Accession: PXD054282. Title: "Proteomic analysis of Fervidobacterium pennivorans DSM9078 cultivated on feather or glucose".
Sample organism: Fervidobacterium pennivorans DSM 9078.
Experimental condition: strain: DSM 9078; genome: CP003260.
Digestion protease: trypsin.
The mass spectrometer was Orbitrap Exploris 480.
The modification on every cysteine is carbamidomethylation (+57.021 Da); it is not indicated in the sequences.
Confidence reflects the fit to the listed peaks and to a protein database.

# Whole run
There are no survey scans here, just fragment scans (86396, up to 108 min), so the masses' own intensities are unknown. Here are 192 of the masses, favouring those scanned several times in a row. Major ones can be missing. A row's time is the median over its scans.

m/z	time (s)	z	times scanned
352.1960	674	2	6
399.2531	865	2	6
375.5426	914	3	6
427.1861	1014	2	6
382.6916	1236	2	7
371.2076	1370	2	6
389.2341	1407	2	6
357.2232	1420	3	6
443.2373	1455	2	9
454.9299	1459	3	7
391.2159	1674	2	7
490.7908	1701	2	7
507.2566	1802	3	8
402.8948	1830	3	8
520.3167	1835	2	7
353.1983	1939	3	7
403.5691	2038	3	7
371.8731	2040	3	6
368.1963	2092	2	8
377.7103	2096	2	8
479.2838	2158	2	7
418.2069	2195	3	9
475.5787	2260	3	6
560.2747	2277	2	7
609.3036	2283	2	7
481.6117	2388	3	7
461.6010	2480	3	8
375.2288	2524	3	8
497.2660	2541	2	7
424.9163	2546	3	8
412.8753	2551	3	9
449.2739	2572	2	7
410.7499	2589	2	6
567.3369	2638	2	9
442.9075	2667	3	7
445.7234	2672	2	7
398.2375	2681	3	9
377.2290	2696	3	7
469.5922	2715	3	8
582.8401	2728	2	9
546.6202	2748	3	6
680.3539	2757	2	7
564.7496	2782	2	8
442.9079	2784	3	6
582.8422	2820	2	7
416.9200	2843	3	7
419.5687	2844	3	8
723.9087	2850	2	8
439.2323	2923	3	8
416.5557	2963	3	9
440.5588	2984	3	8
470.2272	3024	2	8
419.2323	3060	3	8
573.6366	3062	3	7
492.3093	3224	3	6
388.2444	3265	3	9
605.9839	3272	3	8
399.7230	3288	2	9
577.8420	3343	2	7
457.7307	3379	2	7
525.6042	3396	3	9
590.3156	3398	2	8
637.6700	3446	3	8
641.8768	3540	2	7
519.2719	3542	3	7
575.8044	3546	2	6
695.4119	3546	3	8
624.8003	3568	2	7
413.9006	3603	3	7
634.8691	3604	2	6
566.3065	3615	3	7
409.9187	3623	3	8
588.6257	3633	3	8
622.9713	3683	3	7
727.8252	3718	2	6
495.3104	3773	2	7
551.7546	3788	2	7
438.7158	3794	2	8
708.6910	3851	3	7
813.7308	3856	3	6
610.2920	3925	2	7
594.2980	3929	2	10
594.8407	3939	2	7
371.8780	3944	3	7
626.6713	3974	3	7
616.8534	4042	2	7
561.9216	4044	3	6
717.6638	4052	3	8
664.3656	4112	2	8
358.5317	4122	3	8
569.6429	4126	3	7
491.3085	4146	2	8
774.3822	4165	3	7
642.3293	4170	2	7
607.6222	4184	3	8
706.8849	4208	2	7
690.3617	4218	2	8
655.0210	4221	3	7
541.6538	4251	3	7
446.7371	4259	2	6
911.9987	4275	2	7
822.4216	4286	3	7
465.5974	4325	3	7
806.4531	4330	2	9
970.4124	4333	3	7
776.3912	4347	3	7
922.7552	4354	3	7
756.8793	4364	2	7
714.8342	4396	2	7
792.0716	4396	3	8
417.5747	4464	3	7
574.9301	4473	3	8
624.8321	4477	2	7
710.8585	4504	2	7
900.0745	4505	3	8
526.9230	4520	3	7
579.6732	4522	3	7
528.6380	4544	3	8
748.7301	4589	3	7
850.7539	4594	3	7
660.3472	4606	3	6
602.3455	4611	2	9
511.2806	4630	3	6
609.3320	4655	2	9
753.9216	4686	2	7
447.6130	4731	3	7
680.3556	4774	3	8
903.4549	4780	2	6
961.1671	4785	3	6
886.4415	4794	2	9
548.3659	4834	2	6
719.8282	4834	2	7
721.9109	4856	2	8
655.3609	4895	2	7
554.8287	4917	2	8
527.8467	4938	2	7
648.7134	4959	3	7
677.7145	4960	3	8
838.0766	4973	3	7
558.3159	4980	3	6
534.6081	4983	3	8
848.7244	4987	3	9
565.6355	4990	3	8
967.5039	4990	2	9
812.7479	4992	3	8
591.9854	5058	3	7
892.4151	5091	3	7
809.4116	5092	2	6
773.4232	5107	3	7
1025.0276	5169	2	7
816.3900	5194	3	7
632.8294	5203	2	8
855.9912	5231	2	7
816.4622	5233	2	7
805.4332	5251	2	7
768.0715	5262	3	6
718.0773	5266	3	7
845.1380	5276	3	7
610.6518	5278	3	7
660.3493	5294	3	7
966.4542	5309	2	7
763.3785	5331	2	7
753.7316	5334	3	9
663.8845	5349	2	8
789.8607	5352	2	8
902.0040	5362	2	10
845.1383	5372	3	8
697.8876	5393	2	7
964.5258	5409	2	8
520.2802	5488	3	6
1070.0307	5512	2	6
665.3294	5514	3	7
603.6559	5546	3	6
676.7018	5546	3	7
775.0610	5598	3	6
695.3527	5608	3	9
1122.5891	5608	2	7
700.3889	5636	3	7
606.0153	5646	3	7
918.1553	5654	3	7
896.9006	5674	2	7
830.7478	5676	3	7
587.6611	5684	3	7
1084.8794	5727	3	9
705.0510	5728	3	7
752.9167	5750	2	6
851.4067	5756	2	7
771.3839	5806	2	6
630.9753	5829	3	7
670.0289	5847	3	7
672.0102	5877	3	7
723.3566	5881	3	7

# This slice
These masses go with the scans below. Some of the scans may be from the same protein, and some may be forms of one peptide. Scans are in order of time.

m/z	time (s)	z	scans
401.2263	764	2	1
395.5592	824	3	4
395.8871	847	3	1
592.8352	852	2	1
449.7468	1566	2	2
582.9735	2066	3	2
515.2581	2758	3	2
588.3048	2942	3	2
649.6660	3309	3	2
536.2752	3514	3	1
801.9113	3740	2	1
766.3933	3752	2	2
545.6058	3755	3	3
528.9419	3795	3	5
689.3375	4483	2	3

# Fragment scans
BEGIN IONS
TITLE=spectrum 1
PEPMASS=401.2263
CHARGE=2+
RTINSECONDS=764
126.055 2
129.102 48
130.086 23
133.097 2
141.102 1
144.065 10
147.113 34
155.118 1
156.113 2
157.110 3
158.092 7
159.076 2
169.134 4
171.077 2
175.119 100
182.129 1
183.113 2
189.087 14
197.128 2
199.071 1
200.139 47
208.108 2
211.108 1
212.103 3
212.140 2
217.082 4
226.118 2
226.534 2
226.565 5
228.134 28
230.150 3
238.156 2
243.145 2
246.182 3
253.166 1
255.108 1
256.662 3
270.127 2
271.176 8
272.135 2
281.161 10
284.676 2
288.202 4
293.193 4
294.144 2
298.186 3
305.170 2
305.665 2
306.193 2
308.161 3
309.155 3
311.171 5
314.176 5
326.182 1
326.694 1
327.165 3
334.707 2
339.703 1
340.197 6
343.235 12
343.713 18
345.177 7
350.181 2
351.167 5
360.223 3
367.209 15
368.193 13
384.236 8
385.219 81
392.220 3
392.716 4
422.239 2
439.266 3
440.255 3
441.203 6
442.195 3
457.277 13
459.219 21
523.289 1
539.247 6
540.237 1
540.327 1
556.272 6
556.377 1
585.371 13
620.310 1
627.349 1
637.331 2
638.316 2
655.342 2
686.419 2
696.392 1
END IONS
Possible identities:
#1 DTKNPVK	99%
Peak annotations: 147.113 y1 | 246.182 y2 | 343.235 y3 | 457.277 y4 | 585.371 y5 | 293.193 y5(2+) | 686.419 y6 | 343.713 y6(2+) | 217.082 b2 | 345.177 b3 | 459.219 b4 | 556.272 b5 | 655.342 b6 | 129.102 y1-H2O | 130.086 y1-NH3 | 439.266 y4-H2O | 440.255 y4-NH3 | 284.676 y5-NH3(2+) | 334.707 y6-H2O(2+) | 199.071 b2-H2O | 327.165 b3-H2O | 442.195 b4-NH3 | 539.247 b5-NH3 | 270.127 b5-NH3(2+) | 637.331 b6-H2O | 638.316 b6-NH3 | 189.087 a2 | 627.349 a6 | 392.220 precursor-H2O(2+) | 392.716 precursor-NH3(2+) | 311.171 int(NPV) | 340.197 int(KNP)

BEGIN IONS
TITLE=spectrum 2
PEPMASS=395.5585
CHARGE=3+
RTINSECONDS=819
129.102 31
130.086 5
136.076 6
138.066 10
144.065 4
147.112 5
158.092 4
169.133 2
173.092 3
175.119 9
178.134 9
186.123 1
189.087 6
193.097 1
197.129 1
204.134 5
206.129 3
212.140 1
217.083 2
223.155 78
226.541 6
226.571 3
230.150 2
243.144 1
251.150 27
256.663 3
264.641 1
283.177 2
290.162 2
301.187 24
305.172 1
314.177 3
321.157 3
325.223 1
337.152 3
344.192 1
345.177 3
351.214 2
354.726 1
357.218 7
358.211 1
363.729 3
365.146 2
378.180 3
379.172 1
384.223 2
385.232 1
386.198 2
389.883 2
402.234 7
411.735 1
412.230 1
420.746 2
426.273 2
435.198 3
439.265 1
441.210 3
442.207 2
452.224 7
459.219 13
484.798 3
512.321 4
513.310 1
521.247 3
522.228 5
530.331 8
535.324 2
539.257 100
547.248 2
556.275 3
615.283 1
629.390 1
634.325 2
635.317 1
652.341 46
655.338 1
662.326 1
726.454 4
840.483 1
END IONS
Against scan 1, this peptide measures about 383.22 Da heavier. The peaks in common include scan 1's b2, b3, b4, b5, b6 and y1. Shifted by that mass, divided by the ion's charge: that scan's y2 to 629.390 (y6 here), y3 to 726.454 (y7 here), y4 to 840.483 (y8 here), y5(2+) to 484.798 (y9(2+) here), y6(2+) to 535.324 (y10(2+) here).
Possible identities:
#1 DTKNPVKTPGK	99%
Peak annotations: 147.112 y1 | 204.134 y2 | 301.187 y3 | 402.234 y4 | 530.331 y5 | 629.390 y6 | 726.454 y7 | 363.729 y7(2+) | 840.483 y8 | 420.746 y8(2+) | 484.798 y9(2+) | 535.324 y10(2+) | 357.218 y10(3+) | 217.083 b2 | 345.177 b3 | 173.092 b3(2+) | 459.219 b4 | 556.275 b5 | 655.338 b6 | 129.102 y1-H2O | 130.086 y1-NH3 | 186.123 y2-H2O | 283.177 y3-H2O | 384.223 y4-H2O | 512.321 y5-H2O | 513.310 y5-NH3 | 256.663 y5-H2O(2+) | 354.726 y7-H2O(2+) | 412.230 y8-NH3(2+) | 441.210 b4-H2O | 189.087 a2 | 389.883 precursor-NH3(3+) | 325.223 int(PVK) | 344.192 int(TKN) | 426.273 int(PVKT) | 439.265 int(KNPV)

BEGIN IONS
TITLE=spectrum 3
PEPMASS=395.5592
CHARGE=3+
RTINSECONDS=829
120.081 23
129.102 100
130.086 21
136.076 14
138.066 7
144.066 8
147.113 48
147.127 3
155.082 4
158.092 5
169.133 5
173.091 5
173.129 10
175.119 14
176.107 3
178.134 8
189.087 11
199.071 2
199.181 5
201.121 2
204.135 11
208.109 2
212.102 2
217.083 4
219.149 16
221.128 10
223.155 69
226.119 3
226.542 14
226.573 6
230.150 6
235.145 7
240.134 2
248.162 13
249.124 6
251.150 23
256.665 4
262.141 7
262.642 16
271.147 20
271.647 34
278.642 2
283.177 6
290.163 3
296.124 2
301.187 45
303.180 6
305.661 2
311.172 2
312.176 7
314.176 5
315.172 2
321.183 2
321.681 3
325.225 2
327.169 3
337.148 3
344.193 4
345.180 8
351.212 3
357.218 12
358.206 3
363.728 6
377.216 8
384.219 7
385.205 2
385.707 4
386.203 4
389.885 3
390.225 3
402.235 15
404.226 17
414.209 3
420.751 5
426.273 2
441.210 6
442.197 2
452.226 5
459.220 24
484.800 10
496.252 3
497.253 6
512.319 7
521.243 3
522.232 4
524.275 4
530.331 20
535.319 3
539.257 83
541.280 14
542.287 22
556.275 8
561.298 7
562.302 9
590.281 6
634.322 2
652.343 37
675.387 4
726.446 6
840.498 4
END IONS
The same precursor as scan 2 and at about the same time. Shared peaks include that scan's y5, y7, y7(2+), y8, y8(2+), y9(2+), y10(2+) and y10(3+).
Possible identities:
#1 DTKNPVKTPGK	99%
Peak annotations: 147.113 y1 | 204.135 y2 | 301.187 y3 | 402.235 y4 | 530.331 y5 | 726.446 y7 | 363.728 y7(2+) | 840.498 y8 | 420.751 y8(2+) | 484.800 y9(2+) | 535.319 y10(2+) | 357.218 y10(3+) | 217.083 b2 | 345.180 b3 | 173.091 b3(2+) | 459.220 b4 | 556.275 b5 | 278.642 b5(2+) | 129.102 y1-H2O | 130.086 y1-NH3 | 283.177 y3-H2O | 384.219 y4-H2O | 385.205 y4-NH3 | 512.319 y5-H2O | 256.665 y5-H2O(2+) | 199.071 b2-H2O | 327.169 b3-H2O | 441.210 b4-H2O | 442.197 b4-NH3 | 189.087 a2 | 389.885 precursor-NH3(3+) | 311.172 int(NPV) | 325.225 int(PVK) | 344.193 int(TKN) | 426.273 int(PVKT)

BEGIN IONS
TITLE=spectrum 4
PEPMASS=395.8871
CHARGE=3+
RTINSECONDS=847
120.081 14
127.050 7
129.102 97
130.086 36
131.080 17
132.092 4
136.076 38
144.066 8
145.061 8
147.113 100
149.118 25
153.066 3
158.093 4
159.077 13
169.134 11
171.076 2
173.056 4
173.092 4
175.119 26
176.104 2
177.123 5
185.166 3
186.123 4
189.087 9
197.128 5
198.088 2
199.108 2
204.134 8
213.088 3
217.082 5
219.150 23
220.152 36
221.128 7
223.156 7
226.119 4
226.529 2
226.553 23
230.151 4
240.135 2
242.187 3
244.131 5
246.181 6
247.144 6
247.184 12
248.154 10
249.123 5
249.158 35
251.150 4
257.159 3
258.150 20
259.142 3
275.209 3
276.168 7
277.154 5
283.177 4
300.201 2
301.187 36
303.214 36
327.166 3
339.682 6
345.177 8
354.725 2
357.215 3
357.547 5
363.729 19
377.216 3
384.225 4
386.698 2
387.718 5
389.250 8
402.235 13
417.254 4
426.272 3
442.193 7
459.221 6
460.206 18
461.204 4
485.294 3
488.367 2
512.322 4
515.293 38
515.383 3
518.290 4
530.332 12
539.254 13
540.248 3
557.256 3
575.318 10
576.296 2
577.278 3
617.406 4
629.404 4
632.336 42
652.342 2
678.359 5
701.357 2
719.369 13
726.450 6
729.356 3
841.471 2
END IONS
Compared with scan 3, this peptide measures about 0.98 Da heavier. Shared peaks include scan 3's b3(2+), y1, y2, y3, y4, y5, y7 and y7(2+). Moved by the same mass, divided by the ion's charge: scan 3's b4 to 460.206, b5 to 557.256, y8 to 841.471, y9(2+) to 485.294, y10(3+) to 357.547.
Possible identities:
#1 DTKN[Deamidated]PVKTPGK	99%
Peak annotations: 147.113 y1 | 204.134 y2 | 301.187 y3 | 402.235 y4 | 530.332 y5 | 629.404 y6 | 726.450 y7 | 363.729 y7(2+) | 841.471 y8 | 485.294 y9(2+) | 357.547 y10(3+) | 217.082 b2 | 345.177 b3 | 173.092 b3(2+) | 460.206 b4 | 557.256 b5 | 129.102 y1-H2O | 130.086 y1-NH3 | 186.123 y2-H2O | 283.177 y3-H2O | 384.225 y4-H2O | 512.322 y5-H2O | 257.159 y5-NH3(2+) | 354.725 y7-H2O(2+) | 327.166 b3-H2O | 442.193 b4-H2O | 189.087 a2 | 426.272 int(PVKT)

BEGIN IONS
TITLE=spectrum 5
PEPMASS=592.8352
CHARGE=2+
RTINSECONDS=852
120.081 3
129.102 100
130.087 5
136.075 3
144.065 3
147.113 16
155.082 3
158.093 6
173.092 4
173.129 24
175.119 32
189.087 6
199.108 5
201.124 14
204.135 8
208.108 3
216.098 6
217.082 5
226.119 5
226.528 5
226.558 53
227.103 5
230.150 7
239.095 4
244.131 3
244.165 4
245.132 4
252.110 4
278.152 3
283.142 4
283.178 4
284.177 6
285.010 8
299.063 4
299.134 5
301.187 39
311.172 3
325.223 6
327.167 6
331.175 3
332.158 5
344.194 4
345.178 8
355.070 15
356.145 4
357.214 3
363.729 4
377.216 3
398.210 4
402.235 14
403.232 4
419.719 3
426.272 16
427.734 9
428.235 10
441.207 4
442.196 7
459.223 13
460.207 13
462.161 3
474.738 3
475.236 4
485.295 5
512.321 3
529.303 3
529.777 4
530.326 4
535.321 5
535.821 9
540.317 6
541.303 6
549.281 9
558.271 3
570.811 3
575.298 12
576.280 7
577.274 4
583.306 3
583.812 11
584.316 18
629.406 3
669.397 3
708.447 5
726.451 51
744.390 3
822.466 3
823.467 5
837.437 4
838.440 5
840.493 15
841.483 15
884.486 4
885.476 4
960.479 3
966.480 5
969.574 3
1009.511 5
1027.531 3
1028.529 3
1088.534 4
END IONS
Same neutral mass as scan 3, in a different charge state and at about the same time. Shared peaks include scan 3's y2, y3, y4, y5, y7, y7(2+), y8 and y10(2+).
Possible identities:
#1 DTKNPVKTPGK	99%
Peak annotations: 147.113 y1 | 204.135 y2 | 301.187 y3 | 402.235 y4 | 530.326 y5 | 726.451 y7 | 363.729 y7(2+) | 840.493 y8 | 535.321 y10(2+) | 217.082 b2 | 345.178 b3 | 459.223 b4 | 884.486 b8 | 129.102 y1-H2O | 130.087 y1-NH3 | 283.178 y3-H2O | 512.321 y5-H2O | 708.447 y7-H2O | 823.467 y8-NH3 | 327.167 b3-H2O | 441.207 b4-H2O | 442.196 b4-NH3 | 189.087 a2 | 311.172 int(NPV) | 325.223 int(PVK) | 344.194 int(TKN) | 426.272 int(PVKT)

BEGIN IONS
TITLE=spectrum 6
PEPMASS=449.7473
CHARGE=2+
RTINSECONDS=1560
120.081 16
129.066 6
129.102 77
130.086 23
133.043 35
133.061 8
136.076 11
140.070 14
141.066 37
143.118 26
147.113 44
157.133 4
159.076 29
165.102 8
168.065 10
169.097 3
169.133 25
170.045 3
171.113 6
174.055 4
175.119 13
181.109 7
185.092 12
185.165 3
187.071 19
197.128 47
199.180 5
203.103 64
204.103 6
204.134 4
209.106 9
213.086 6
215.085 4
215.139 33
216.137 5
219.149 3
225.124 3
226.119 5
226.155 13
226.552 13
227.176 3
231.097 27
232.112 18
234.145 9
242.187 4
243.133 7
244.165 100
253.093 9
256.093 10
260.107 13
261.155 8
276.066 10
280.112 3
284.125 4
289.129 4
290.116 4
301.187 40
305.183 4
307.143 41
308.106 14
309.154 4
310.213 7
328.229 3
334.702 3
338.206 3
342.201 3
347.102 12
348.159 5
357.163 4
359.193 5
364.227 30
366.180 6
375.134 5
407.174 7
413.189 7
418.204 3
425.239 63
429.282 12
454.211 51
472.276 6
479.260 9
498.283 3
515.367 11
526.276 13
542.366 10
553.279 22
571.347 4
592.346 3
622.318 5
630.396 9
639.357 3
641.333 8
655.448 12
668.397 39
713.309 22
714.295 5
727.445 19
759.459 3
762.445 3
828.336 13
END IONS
Possible identities:
#1 TEPVIDPK	99%
Peak annotations: 147.113 y1 | 244.165 y2 | 359.193 y3 | 472.276 y4 | 571.347 y5 | 668.397 y6 | 334.702 y6(2+) | 231.097 b2 | 129.102 y1-H2O | 130.086 y1-NH3 | 226.155 y2-H2O | 213.086 b2-H2O | 203.103 a2 | 310.213 int(PVI) | 425.239 int(PVID)

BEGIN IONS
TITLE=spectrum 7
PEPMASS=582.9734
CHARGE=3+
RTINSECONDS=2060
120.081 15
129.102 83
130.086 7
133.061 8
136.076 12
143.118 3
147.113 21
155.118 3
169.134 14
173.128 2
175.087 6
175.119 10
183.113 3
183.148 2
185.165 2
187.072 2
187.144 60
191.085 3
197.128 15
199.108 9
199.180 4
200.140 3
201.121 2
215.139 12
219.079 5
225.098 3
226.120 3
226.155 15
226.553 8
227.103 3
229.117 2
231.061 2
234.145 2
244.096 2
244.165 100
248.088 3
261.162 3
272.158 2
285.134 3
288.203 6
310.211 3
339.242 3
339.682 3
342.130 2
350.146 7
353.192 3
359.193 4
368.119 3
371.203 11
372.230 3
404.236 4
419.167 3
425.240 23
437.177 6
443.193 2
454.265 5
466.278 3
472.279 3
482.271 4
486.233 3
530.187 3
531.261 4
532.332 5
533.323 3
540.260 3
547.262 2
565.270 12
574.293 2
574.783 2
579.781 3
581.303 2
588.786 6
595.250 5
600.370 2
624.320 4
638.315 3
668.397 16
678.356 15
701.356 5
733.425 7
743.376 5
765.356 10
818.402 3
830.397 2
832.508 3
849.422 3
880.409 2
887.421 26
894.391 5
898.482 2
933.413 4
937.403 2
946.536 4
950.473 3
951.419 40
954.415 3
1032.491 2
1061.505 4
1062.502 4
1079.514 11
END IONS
Against scan 6, this peptide measures about 848.42 Da heavier. Shared peaks include that scan's y1, y2, y3, y4 and y6. Moved by the same mass: scan 6's b2 to 1079.514 (b9 here).
Possible identities:
#1 KAGFKW[Oxidation]DTEPVIDPK	75%
Peak annotations: 147.113 y1 | 244.165 y2 | 359.193 y3 | 472.279 y4 | 668.397 y6 | 898.482 y8 | 200.140 b2 | 404.236 b4 | 532.332 b5 | 849.422 b7 | 950.473 b8 | 1079.514 b9 | 540.260 b9(2+) | 588.786 b10(2+) | 638.315 b11(2+) | 129.102 y1-H2O | 130.086 y1-NH3 | 226.155 y2-H2O | 454.265 y4-H2O | 183.113 b2-NH3 | 120.081 b3-H2O(2+) | 1061.505 b9-H2O | 1062.502 b9-NH3 | 531.261 b9-H2O(2+) | 579.781 b10-H2O(2+) | 743.376 b13-H2O(2+) | 310.211 int(PVI) | 425.240 int(PVID)

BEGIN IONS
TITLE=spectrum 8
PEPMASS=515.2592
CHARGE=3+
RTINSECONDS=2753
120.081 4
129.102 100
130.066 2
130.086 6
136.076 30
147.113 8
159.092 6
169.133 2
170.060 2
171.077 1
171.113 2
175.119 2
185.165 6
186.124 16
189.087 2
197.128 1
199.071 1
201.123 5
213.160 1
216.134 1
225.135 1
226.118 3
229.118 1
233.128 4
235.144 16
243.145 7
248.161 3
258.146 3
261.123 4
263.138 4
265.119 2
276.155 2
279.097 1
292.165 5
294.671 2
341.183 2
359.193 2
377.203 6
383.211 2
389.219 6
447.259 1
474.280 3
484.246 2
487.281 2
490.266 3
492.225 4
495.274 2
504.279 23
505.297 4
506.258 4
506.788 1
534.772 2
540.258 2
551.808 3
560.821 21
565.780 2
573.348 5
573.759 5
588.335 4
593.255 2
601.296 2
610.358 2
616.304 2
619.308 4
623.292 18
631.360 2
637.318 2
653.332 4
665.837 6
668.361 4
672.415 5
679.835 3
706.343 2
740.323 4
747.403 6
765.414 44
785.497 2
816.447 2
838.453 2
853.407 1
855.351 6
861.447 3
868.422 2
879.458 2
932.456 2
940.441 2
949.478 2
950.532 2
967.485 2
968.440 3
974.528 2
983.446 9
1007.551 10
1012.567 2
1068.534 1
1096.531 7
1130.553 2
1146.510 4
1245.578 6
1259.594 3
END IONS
Possible identities:
#1 WDTEPVIDPKDTK	90%
Peak annotations: 147.113 y1 | 248.161 y2 | 588.335 y5 | 294.671 y5(2+) | 816.447 y7 | 1012.567 y9 | 506.788 y9(2+) | 129.102 y1-H2O | 130.086 y1-NH3 | 159.092 W immonium

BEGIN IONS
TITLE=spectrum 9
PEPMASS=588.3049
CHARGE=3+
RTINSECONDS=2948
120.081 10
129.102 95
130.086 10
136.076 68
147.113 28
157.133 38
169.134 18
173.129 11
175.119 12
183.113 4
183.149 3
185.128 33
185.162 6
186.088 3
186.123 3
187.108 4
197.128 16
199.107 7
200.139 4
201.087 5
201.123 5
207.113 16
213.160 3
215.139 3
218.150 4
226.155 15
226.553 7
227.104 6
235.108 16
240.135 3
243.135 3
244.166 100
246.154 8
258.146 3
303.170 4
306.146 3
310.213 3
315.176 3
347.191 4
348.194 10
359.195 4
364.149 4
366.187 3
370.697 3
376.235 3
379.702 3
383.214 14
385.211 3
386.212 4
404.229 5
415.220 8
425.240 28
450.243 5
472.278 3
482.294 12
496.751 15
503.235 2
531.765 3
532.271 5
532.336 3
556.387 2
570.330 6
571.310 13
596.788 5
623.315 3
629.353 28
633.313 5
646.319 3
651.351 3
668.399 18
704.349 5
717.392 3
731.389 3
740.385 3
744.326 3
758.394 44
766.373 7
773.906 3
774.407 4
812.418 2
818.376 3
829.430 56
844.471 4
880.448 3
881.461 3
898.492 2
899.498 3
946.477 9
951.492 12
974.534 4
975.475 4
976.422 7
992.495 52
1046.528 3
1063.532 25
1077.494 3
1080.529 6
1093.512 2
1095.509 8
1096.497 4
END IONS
Against scan 6, the neutral mass is about 864.41 Da heavier. Recurring here: scan 6's y1, y2, y3, y4 and y6. Moved by the same mass: scan 6's b2 to 1095.509 (b9 here).
Possible identities:
#1 KAGFKW[Dioxidation]DTEPVIDPK	85%
Peak annotations: 147.113 y1 | 244.166 y2 | 359.195 y3 | 472.278 y4 | 668.399 y6 | 898.492 y8 | 200.139 b2 | 404.229 b4 | 1095.509 b9 | 596.788 b10(2+) | 646.319 b11(2+) | 129.102 y1-H2O | 130.086 y1-NH3 | 226.155 y2-H2O | 881.461 y8-NH3 | 183.113 b2-NH3 | 240.135 b3-NH3 | 120.081 b3-H2O(2+) | 1077.494 b9-H2O | 376.235 a4 | 899.498 y8 iso1

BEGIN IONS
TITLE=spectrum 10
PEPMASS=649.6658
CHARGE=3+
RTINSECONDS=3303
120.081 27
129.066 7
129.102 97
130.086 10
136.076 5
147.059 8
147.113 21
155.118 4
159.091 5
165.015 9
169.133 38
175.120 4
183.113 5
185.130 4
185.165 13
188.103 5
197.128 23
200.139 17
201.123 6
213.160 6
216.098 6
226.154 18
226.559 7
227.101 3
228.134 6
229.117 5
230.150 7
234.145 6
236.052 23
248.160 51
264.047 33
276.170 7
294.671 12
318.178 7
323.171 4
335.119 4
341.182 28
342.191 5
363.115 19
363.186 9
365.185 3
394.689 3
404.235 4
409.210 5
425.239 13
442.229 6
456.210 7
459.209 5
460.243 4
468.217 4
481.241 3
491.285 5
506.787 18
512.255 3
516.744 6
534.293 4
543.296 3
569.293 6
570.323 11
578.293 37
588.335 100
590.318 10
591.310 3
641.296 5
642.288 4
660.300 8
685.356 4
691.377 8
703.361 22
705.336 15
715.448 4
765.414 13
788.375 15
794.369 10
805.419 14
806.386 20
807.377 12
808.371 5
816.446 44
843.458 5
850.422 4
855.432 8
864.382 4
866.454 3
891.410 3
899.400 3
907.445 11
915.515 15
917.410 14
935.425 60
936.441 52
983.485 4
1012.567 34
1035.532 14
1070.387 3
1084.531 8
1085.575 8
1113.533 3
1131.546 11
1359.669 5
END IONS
Compared with scan 8, this peptide measures about 403.22 Da heavier. The peaks in common include scan 8's y1, y2, y5, y5(2+), y7, y9 and y9(2+).
Possible identities:
#1 AGFKWDTEPVIDPKDTK	99%
Peak annotations: 147.113 y1 | 248.160 y2 | 363.186 y3 | 491.285 y4 | 588.335 y5 | 294.671 y5(2+) | 703.361 y6 | 816.446 y7 | 915.515 y8 | 1012.567 y9 | 506.787 y9(2+) | 129.066 b2 | 705.336 b6 | 806.386 b7 | 935.425 b8 | 468.217 b8(2+) | 516.744 b9(2+) | 1131.546 b10 | 1359.669 b12 | 850.422 b15(2+) | 129.102 y1-H2O | 130.086 y1-NH3 | 230.150 y2-H2O | 570.323 y5-H2O | 685.356 y6-H2O | 788.375 b7-H2O | 394.689 b7-H2O(2+) | 917.410 b8-H2O | 459.209 b8-H2O(2+) | 1113.533 b10-H2O | 169.133 int(PV-CO) | 185.165 int(VI-CO) | 197.128 int(PV) | 201.123 int(ID-CO) | 213.160 int(VI) | 226.154 int(PK) | 227.101 int(EP) | 229.117 int(ID) | 276.170 int(FK) | 341.182 int(DPK) | 425.239 int(PVID) | 442.229 int(PKDT) | 456.210 int(DPKD) | 120.081 F immonium | 159.091 W immonium
Probable second peptide in the scan: NTTQTLEMFSK/2 at m/z 650.32, with 216.098 b2 | 234.145 y2 | 512.255 y4 | 641.296 y5 | 855.432 y7 | 983.485 y8 | 1084.531 y9

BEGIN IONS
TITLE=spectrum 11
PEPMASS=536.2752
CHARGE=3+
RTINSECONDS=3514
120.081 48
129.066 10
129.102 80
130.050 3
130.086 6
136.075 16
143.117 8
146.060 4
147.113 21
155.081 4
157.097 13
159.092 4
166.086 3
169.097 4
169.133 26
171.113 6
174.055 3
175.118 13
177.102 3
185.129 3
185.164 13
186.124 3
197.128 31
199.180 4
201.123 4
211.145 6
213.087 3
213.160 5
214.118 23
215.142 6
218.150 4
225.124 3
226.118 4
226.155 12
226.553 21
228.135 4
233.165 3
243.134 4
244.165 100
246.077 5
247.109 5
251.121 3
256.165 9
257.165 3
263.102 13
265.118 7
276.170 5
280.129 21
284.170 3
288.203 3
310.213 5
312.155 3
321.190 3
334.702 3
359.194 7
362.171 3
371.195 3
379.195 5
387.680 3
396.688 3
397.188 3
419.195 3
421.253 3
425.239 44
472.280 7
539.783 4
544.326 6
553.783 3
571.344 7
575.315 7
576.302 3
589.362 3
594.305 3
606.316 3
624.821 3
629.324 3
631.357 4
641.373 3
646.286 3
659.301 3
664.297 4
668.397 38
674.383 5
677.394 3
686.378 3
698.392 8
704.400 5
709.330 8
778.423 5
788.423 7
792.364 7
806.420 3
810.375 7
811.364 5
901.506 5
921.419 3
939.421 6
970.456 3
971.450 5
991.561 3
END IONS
Relative to scan 6, the neutral mass is about 708.32 Da heavier. Recurring here: that scan's y1, y2, y3, y4, y5, y6 and y6(2+). Moved by the same mass: scan 6's b2 to 939.421 (b8 here).
Possible identities:
#1 AGFKW[Trp->Kynurenin]DTEPVIDPK	75%
Peak annotations: 147.113 y1 | 244.165 y2 | 359.194 y3 | 472.280 y4 | 571.344 y5 | 668.397 y6 | 334.702 y6(2+) | 129.066 b2 | 594.305 b5 | 709.330 b6 | 810.375 b7 | 939.421 b8 | 624.821 b11(2+) | 129.102 y1-H2O | 130.086 y1-NH3 | 226.155 y2-H2O | 792.364 b7-H2O | 396.688 b7-H2O(2+) | 310.213 int(PVI) | 425.239 int(PVID) | 120.081 F immonium | 159.092 W immonium

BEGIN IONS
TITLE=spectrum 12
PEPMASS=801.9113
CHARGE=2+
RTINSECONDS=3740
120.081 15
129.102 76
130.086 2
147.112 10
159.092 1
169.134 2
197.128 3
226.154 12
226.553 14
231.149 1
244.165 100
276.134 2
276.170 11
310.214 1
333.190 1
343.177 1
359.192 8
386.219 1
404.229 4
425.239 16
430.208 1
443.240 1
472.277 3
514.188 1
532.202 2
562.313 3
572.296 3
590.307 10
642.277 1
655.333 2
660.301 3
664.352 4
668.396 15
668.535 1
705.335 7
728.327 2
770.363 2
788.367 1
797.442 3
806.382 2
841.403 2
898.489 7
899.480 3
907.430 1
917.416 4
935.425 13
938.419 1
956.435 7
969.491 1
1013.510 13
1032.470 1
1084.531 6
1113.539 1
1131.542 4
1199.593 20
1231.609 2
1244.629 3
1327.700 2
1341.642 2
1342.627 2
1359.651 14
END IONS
Compared with scan 10, the neutral mass is about 344.17 Da lighter. Recurring here: that scan's b6, b7, b8, b10, b12 and y1. Moved by the same mass: that scan's y5 to 244.165 (y2 here), y6 to 359.192 (y3 here), y7 to 472.277 (y4 here), y9 to 668.396 (y6 here).
Possible identities:
#1 AGFKWDTEPVIDPK	99%
Peak annotations: 147.112 y1 | 244.165 y2 | 359.192 y3 | 472.277 y4 | 668.396 y6 | 797.442 y7 | 898.489 y8 | 1013.510 y9 | 1199.593 y10 | 664.352 y11(2+) | 276.134 b3 | 404.229 b4 | 590.307 b5 | 705.335 b6 | 806.382 b7 | 935.425 b8 | 1032.470 b9 | 1131.542 b10 | 1244.629 b11 | 1359.651 b12 | 129.102 y1-H2O | 130.086 y1-NH3 | 226.154 y2-H2O | 386.219 b4-H2O | 572.296 b5-H2O | 788.367 b7-H2O | 917.416 b8-H2O | 1113.539 b10-H2O | 1341.642 b12-H2O | 1342.627 b12-NH3 | 562.313 a5 | 907.430 a8 | 169.134 int(PV-CO) | 197.128 int(PV) | 276.170 int(FK) | 310.214 int(PVI) | 333.190 int(GFK) | 425.239 int(PVID) | 430.208 int(KWD) | 532.202 int(WDTE) | 120.081 F immonium | 159.092 W immonium

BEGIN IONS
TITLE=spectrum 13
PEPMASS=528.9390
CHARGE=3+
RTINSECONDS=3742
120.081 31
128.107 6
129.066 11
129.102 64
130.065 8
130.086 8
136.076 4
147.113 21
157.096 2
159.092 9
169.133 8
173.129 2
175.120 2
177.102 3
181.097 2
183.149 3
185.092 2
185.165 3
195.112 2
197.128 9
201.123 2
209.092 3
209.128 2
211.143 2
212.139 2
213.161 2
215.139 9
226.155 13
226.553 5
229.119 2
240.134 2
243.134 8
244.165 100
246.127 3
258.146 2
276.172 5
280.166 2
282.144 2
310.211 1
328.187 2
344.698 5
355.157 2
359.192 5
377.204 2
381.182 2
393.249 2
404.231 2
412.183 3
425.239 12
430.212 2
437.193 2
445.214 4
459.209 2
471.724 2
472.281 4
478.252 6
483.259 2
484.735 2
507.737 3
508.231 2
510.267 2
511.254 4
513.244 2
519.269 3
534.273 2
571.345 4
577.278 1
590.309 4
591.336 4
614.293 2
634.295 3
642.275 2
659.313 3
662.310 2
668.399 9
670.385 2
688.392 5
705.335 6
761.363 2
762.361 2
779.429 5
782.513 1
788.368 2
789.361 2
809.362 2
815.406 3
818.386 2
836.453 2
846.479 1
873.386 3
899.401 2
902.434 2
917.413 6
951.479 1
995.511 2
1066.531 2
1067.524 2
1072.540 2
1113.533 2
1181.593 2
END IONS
Compared with scan 12, the neutral mass is about 18.01 Da lighter. Shared peaks include scan 12's b4, b5, b6, y1, y2, y3, y4 and y6. Shifted by that mass: that scan's b8 to 917.413, b10 to 1113.533, y7 to 779.429, y9 to 995.511, y10 to 1181.593.
Possible identities:
#1 AGFKWDTE[Dehydrated]PVIDPK	55%
#2 AGFKWDT[Dehydrated]EPVIDPK	30%
The doubt is over which residue is modified.
Peak annotations (first sequence): 147.113 y1 | 244.165 y2 | 359.192 y3 | 472.281 y4 | 571.345 y5 | 668.399 y6 | 779.429 y7 | 995.511 y9 | 1181.593 y10 | 129.066 b2 | 404.231 b4 | 590.309 b5 | 705.335 b6 | 917.413 b8 | 459.209 b8(2+) | 507.737 b9(2+) | 1113.533 b10 | 129.102 y1-H2O | 130.086 y1-NH3 | 226.155 y2-H2O | 788.368 b7-H2O | 789.361 b7-NH3 | 899.401 b8-H2O | 169.133 int(PV-CO) | 181.097 int(E[Dehydrated]P-CO) | 185.165 int(VI-CO) | 197.128 int(PV) | 201.123 int(ID-CO) | 209.092 int(E[Dehydrated]P) | 213.161 int(VI) | 229.119 int(ID) | 276.172 int(FK) | 310.211 int(PVI) | 328.187 int(VID) | 425.239 int(PVID) | 430.212 int(KWD) | 519.269 int(GFKW) | 577.278 int(FKWD) | 120.081 F immonium | 159.092 W immonium

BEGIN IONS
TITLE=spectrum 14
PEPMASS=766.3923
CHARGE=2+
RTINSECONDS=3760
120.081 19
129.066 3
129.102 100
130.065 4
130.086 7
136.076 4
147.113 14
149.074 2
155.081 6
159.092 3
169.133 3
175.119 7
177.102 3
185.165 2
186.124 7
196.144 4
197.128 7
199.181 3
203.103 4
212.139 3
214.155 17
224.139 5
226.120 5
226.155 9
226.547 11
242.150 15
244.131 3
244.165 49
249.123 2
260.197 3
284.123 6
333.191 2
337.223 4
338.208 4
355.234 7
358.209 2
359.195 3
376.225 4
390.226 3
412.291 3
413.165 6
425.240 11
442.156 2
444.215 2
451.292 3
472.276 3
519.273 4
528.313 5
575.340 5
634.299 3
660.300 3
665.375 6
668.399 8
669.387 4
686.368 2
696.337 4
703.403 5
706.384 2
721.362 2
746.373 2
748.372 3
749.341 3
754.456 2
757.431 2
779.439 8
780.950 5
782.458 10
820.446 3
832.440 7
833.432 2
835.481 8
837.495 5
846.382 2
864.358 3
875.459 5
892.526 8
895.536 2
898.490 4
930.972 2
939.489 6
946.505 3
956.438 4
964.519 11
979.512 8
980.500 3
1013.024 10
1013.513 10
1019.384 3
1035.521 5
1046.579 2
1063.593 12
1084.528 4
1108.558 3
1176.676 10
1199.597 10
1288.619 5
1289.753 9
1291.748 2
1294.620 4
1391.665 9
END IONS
Relative to scan 12, this peptide measures about 71.04 Da lighter. The peaks in common include that scan's y1, y2, y3, y4, y6, y8, y9 and y10. Moved by the same mass: scan 12's b4 to 333.191 (b3 here), b5 to 519.273 (b4 here), b6 to 634.299 (b5 here), b12 to 1288.619 (b11 here).
Possible identities:
#1 GFKWDTEPVIDPK	99%
Peak annotations: 147.113 y1 | 244.165 y2 | 359.195 y3 | 472.276 y4 | 668.399 y6 | 898.490 y8 | 1013.513 y9 | 1199.597 y10 | 333.191 b3 | 519.273 b4 | 634.299 b5 | 1288.619 b11 | 129.102 y1-H2O | 130.086 y1-NH3 | 226.155 y2-H2O | 846.382 b7-H2O | 177.102 a2 | 425.240 int(PVID) | 120.081 F immonium | 159.092 W immonium

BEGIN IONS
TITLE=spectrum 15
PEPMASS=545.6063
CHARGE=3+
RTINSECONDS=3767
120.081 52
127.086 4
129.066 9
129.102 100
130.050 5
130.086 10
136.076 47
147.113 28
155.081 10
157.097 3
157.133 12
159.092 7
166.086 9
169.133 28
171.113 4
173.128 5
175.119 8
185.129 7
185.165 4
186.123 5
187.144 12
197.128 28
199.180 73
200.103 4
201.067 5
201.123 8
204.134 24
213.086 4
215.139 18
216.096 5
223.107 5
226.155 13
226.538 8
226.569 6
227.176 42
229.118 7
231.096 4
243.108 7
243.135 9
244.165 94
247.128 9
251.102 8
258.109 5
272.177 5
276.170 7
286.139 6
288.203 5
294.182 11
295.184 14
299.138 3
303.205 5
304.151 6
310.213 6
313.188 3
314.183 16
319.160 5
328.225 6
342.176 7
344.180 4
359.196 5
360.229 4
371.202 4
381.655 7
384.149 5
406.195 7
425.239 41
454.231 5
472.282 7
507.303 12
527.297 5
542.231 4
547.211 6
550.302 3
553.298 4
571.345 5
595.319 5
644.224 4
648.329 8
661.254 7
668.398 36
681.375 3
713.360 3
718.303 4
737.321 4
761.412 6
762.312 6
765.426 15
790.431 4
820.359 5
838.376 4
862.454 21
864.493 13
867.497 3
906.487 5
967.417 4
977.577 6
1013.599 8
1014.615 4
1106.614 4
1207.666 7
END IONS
Compared with scan 12, the neutral mass is about 31.99 Da heavier. Recurring here: that scan's y1, y2, y3, y4 and y6. Shifted by that mass: that scan's b6 to 737.321, b7 to 838.376, b8 to 967.417.
Possible identities:
#1 AGFKW[Dioxidation]DTEPVIDPK	85%
Peak annotations: 147.113 y1 | 244.165 y2 | 359.196 y3 | 472.282 y4 | 571.345 y5 | 668.398 y6 | 129.066 b2 | 737.321 b6 | 838.376 b7 | 967.417 b8 | 129.102 y1-H2O | 130.086 y1-NH3 | 226.155 y2-H2O | 820.359 b7-H2O | 310.213 int(PVI) | 425.239 int(PVID) | 120.081 F immonium | 159.092 W immonium

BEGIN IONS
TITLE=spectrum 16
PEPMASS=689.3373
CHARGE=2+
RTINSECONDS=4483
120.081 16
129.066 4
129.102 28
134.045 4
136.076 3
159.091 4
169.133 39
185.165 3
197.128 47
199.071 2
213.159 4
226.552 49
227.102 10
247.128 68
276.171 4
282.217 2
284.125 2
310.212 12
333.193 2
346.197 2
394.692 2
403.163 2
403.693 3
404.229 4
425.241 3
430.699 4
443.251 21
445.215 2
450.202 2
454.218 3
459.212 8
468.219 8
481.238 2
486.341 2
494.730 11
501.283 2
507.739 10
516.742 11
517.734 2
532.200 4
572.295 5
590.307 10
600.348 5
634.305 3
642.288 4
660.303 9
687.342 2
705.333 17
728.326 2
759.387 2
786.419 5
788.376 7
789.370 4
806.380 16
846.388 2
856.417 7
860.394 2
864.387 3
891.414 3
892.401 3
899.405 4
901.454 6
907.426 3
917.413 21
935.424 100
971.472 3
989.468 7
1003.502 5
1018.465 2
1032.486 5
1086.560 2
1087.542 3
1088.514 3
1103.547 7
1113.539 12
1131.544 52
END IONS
Compared with scan 12, the neutral mass is about 225.15 Da lighter. Shared peaks include that scan's b4, b5, b6, b7, b8, b9 and b10. Moved by the same mass: that scan's y3 to 134.045 (y1 here), y4 to 247.128 (y2 here), y6 to 443.251 (y4 here), y7 to 572.295 (y5 here).
Possible identities:
#1 AGFKWDTEPVID	99%
Peak annotations: 134.045 y1 | 247.128 y2 | 346.197 y3 | 443.251 y4 | 572.295 y5 | 129.066 b2 | 404.229 b4 | 590.307 b5 | 705.333 b6 | 806.380 b7 | 403.693 b7(2+) | 935.424 b8 | 468.219 b8(2+) | 1032.486 b9 | 516.742 b9(2+) | 1131.544 b10 | 425.241 y4-H2O | 394.692 b7-H2O(2+) | 917.413 b8-H2O | 459.212 b8-H2O(2+) | 507.739 b9-H2O(2+) | 1113.539 b10-H2O | 907.426 a8 | 1103.547 a10 | 169.133 int(PV-CO) | 185.165 int(VI-CO) | 197.128 int(PV) | 213.159 int(VI) | 227.102 int(EP) | 276.171 int(FK) | 310.212 int(PVI) | 333.193 int(GFK) | 403.163 int(WDT) | 532.200 int(WDTE) | 120.081 F immonium | 159.091 W immonium

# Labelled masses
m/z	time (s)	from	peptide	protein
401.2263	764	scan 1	DTKNPVK	ABC-type dipeptide transport system, periplasmic component (H9UDD8)
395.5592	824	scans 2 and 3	DTKNPVKTPGK	ABC-type dipeptide transport system, periplasmic component (H9UDD8)
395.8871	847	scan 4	DTKN[Deamidated]PVKTPGK	ABC-type dipeptide transport system, periplasmic component (H9UDD8)
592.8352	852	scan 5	DTKNPVKTPGK	ABC-type dipeptide transport system, periplasmic component (H9UDD8)
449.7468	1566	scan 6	TEPVIDPK	ABC-type dipeptide transport system, periplasmic component (H9UDD8)
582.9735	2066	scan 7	KAGFKW[Oxidation]DTEPVIDPK (uncertain)	ABC-type dipeptide transport system, periplasmic component (H9UDD8), if the peptide is right
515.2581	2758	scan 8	WDTEPVIDPKDTK	ABC-type dipeptide transport system, periplasmic component (H9UDD8)
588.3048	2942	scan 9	KAGFKW[Dioxidation]DTEPVIDPK	ABC-type dipeptide transport system, periplasmic component (H9UDD8)
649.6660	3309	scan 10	AGFKWDTEPVIDPKDTK	ABC-type dipeptide transport system, periplasmic component (H9UDD8)
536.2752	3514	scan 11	AGFKW[Trp->Kynurenin]DTEPVIDPK (uncertain)	ABC-type dipeptide transport system, periplasmic component (H9UDD8), if the peptide is right
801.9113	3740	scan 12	AGFKWDTEPVIDPK	ABC-type dipeptide transport system, periplasmic component (H9UDD8)
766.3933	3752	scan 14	GFKWDTEPVIDPK	ABC-type dipeptide transport system, periplasmic component (H9UDD8)
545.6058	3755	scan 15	AGFKW[Dioxidation]DTEPVIDPK	ABC-type dipeptide transport system, periplasmic component (H9UDD8)
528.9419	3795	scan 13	AGFKWDTE[Dehydrated]PVIDPK (site uncertain)	ABC-type dipeptide transport system, periplasmic component (H9UDD8)
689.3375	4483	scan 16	AGFKWDTEPVID	ABC-type dipeptide transport system, periplasmic component (H9UDD8)

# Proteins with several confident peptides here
- Scans 1, 2, 3, 4, 5, 6, 8, 9, 10, 12, 13, 14, 15 and 16: 9 peptides of ABC-type dipeptide transport system, periplasmic component (Ferpe_1462, H9UDD8). These scans cover residues 401-426 of its 604 residues. Scans 7 and 11 may belong here too.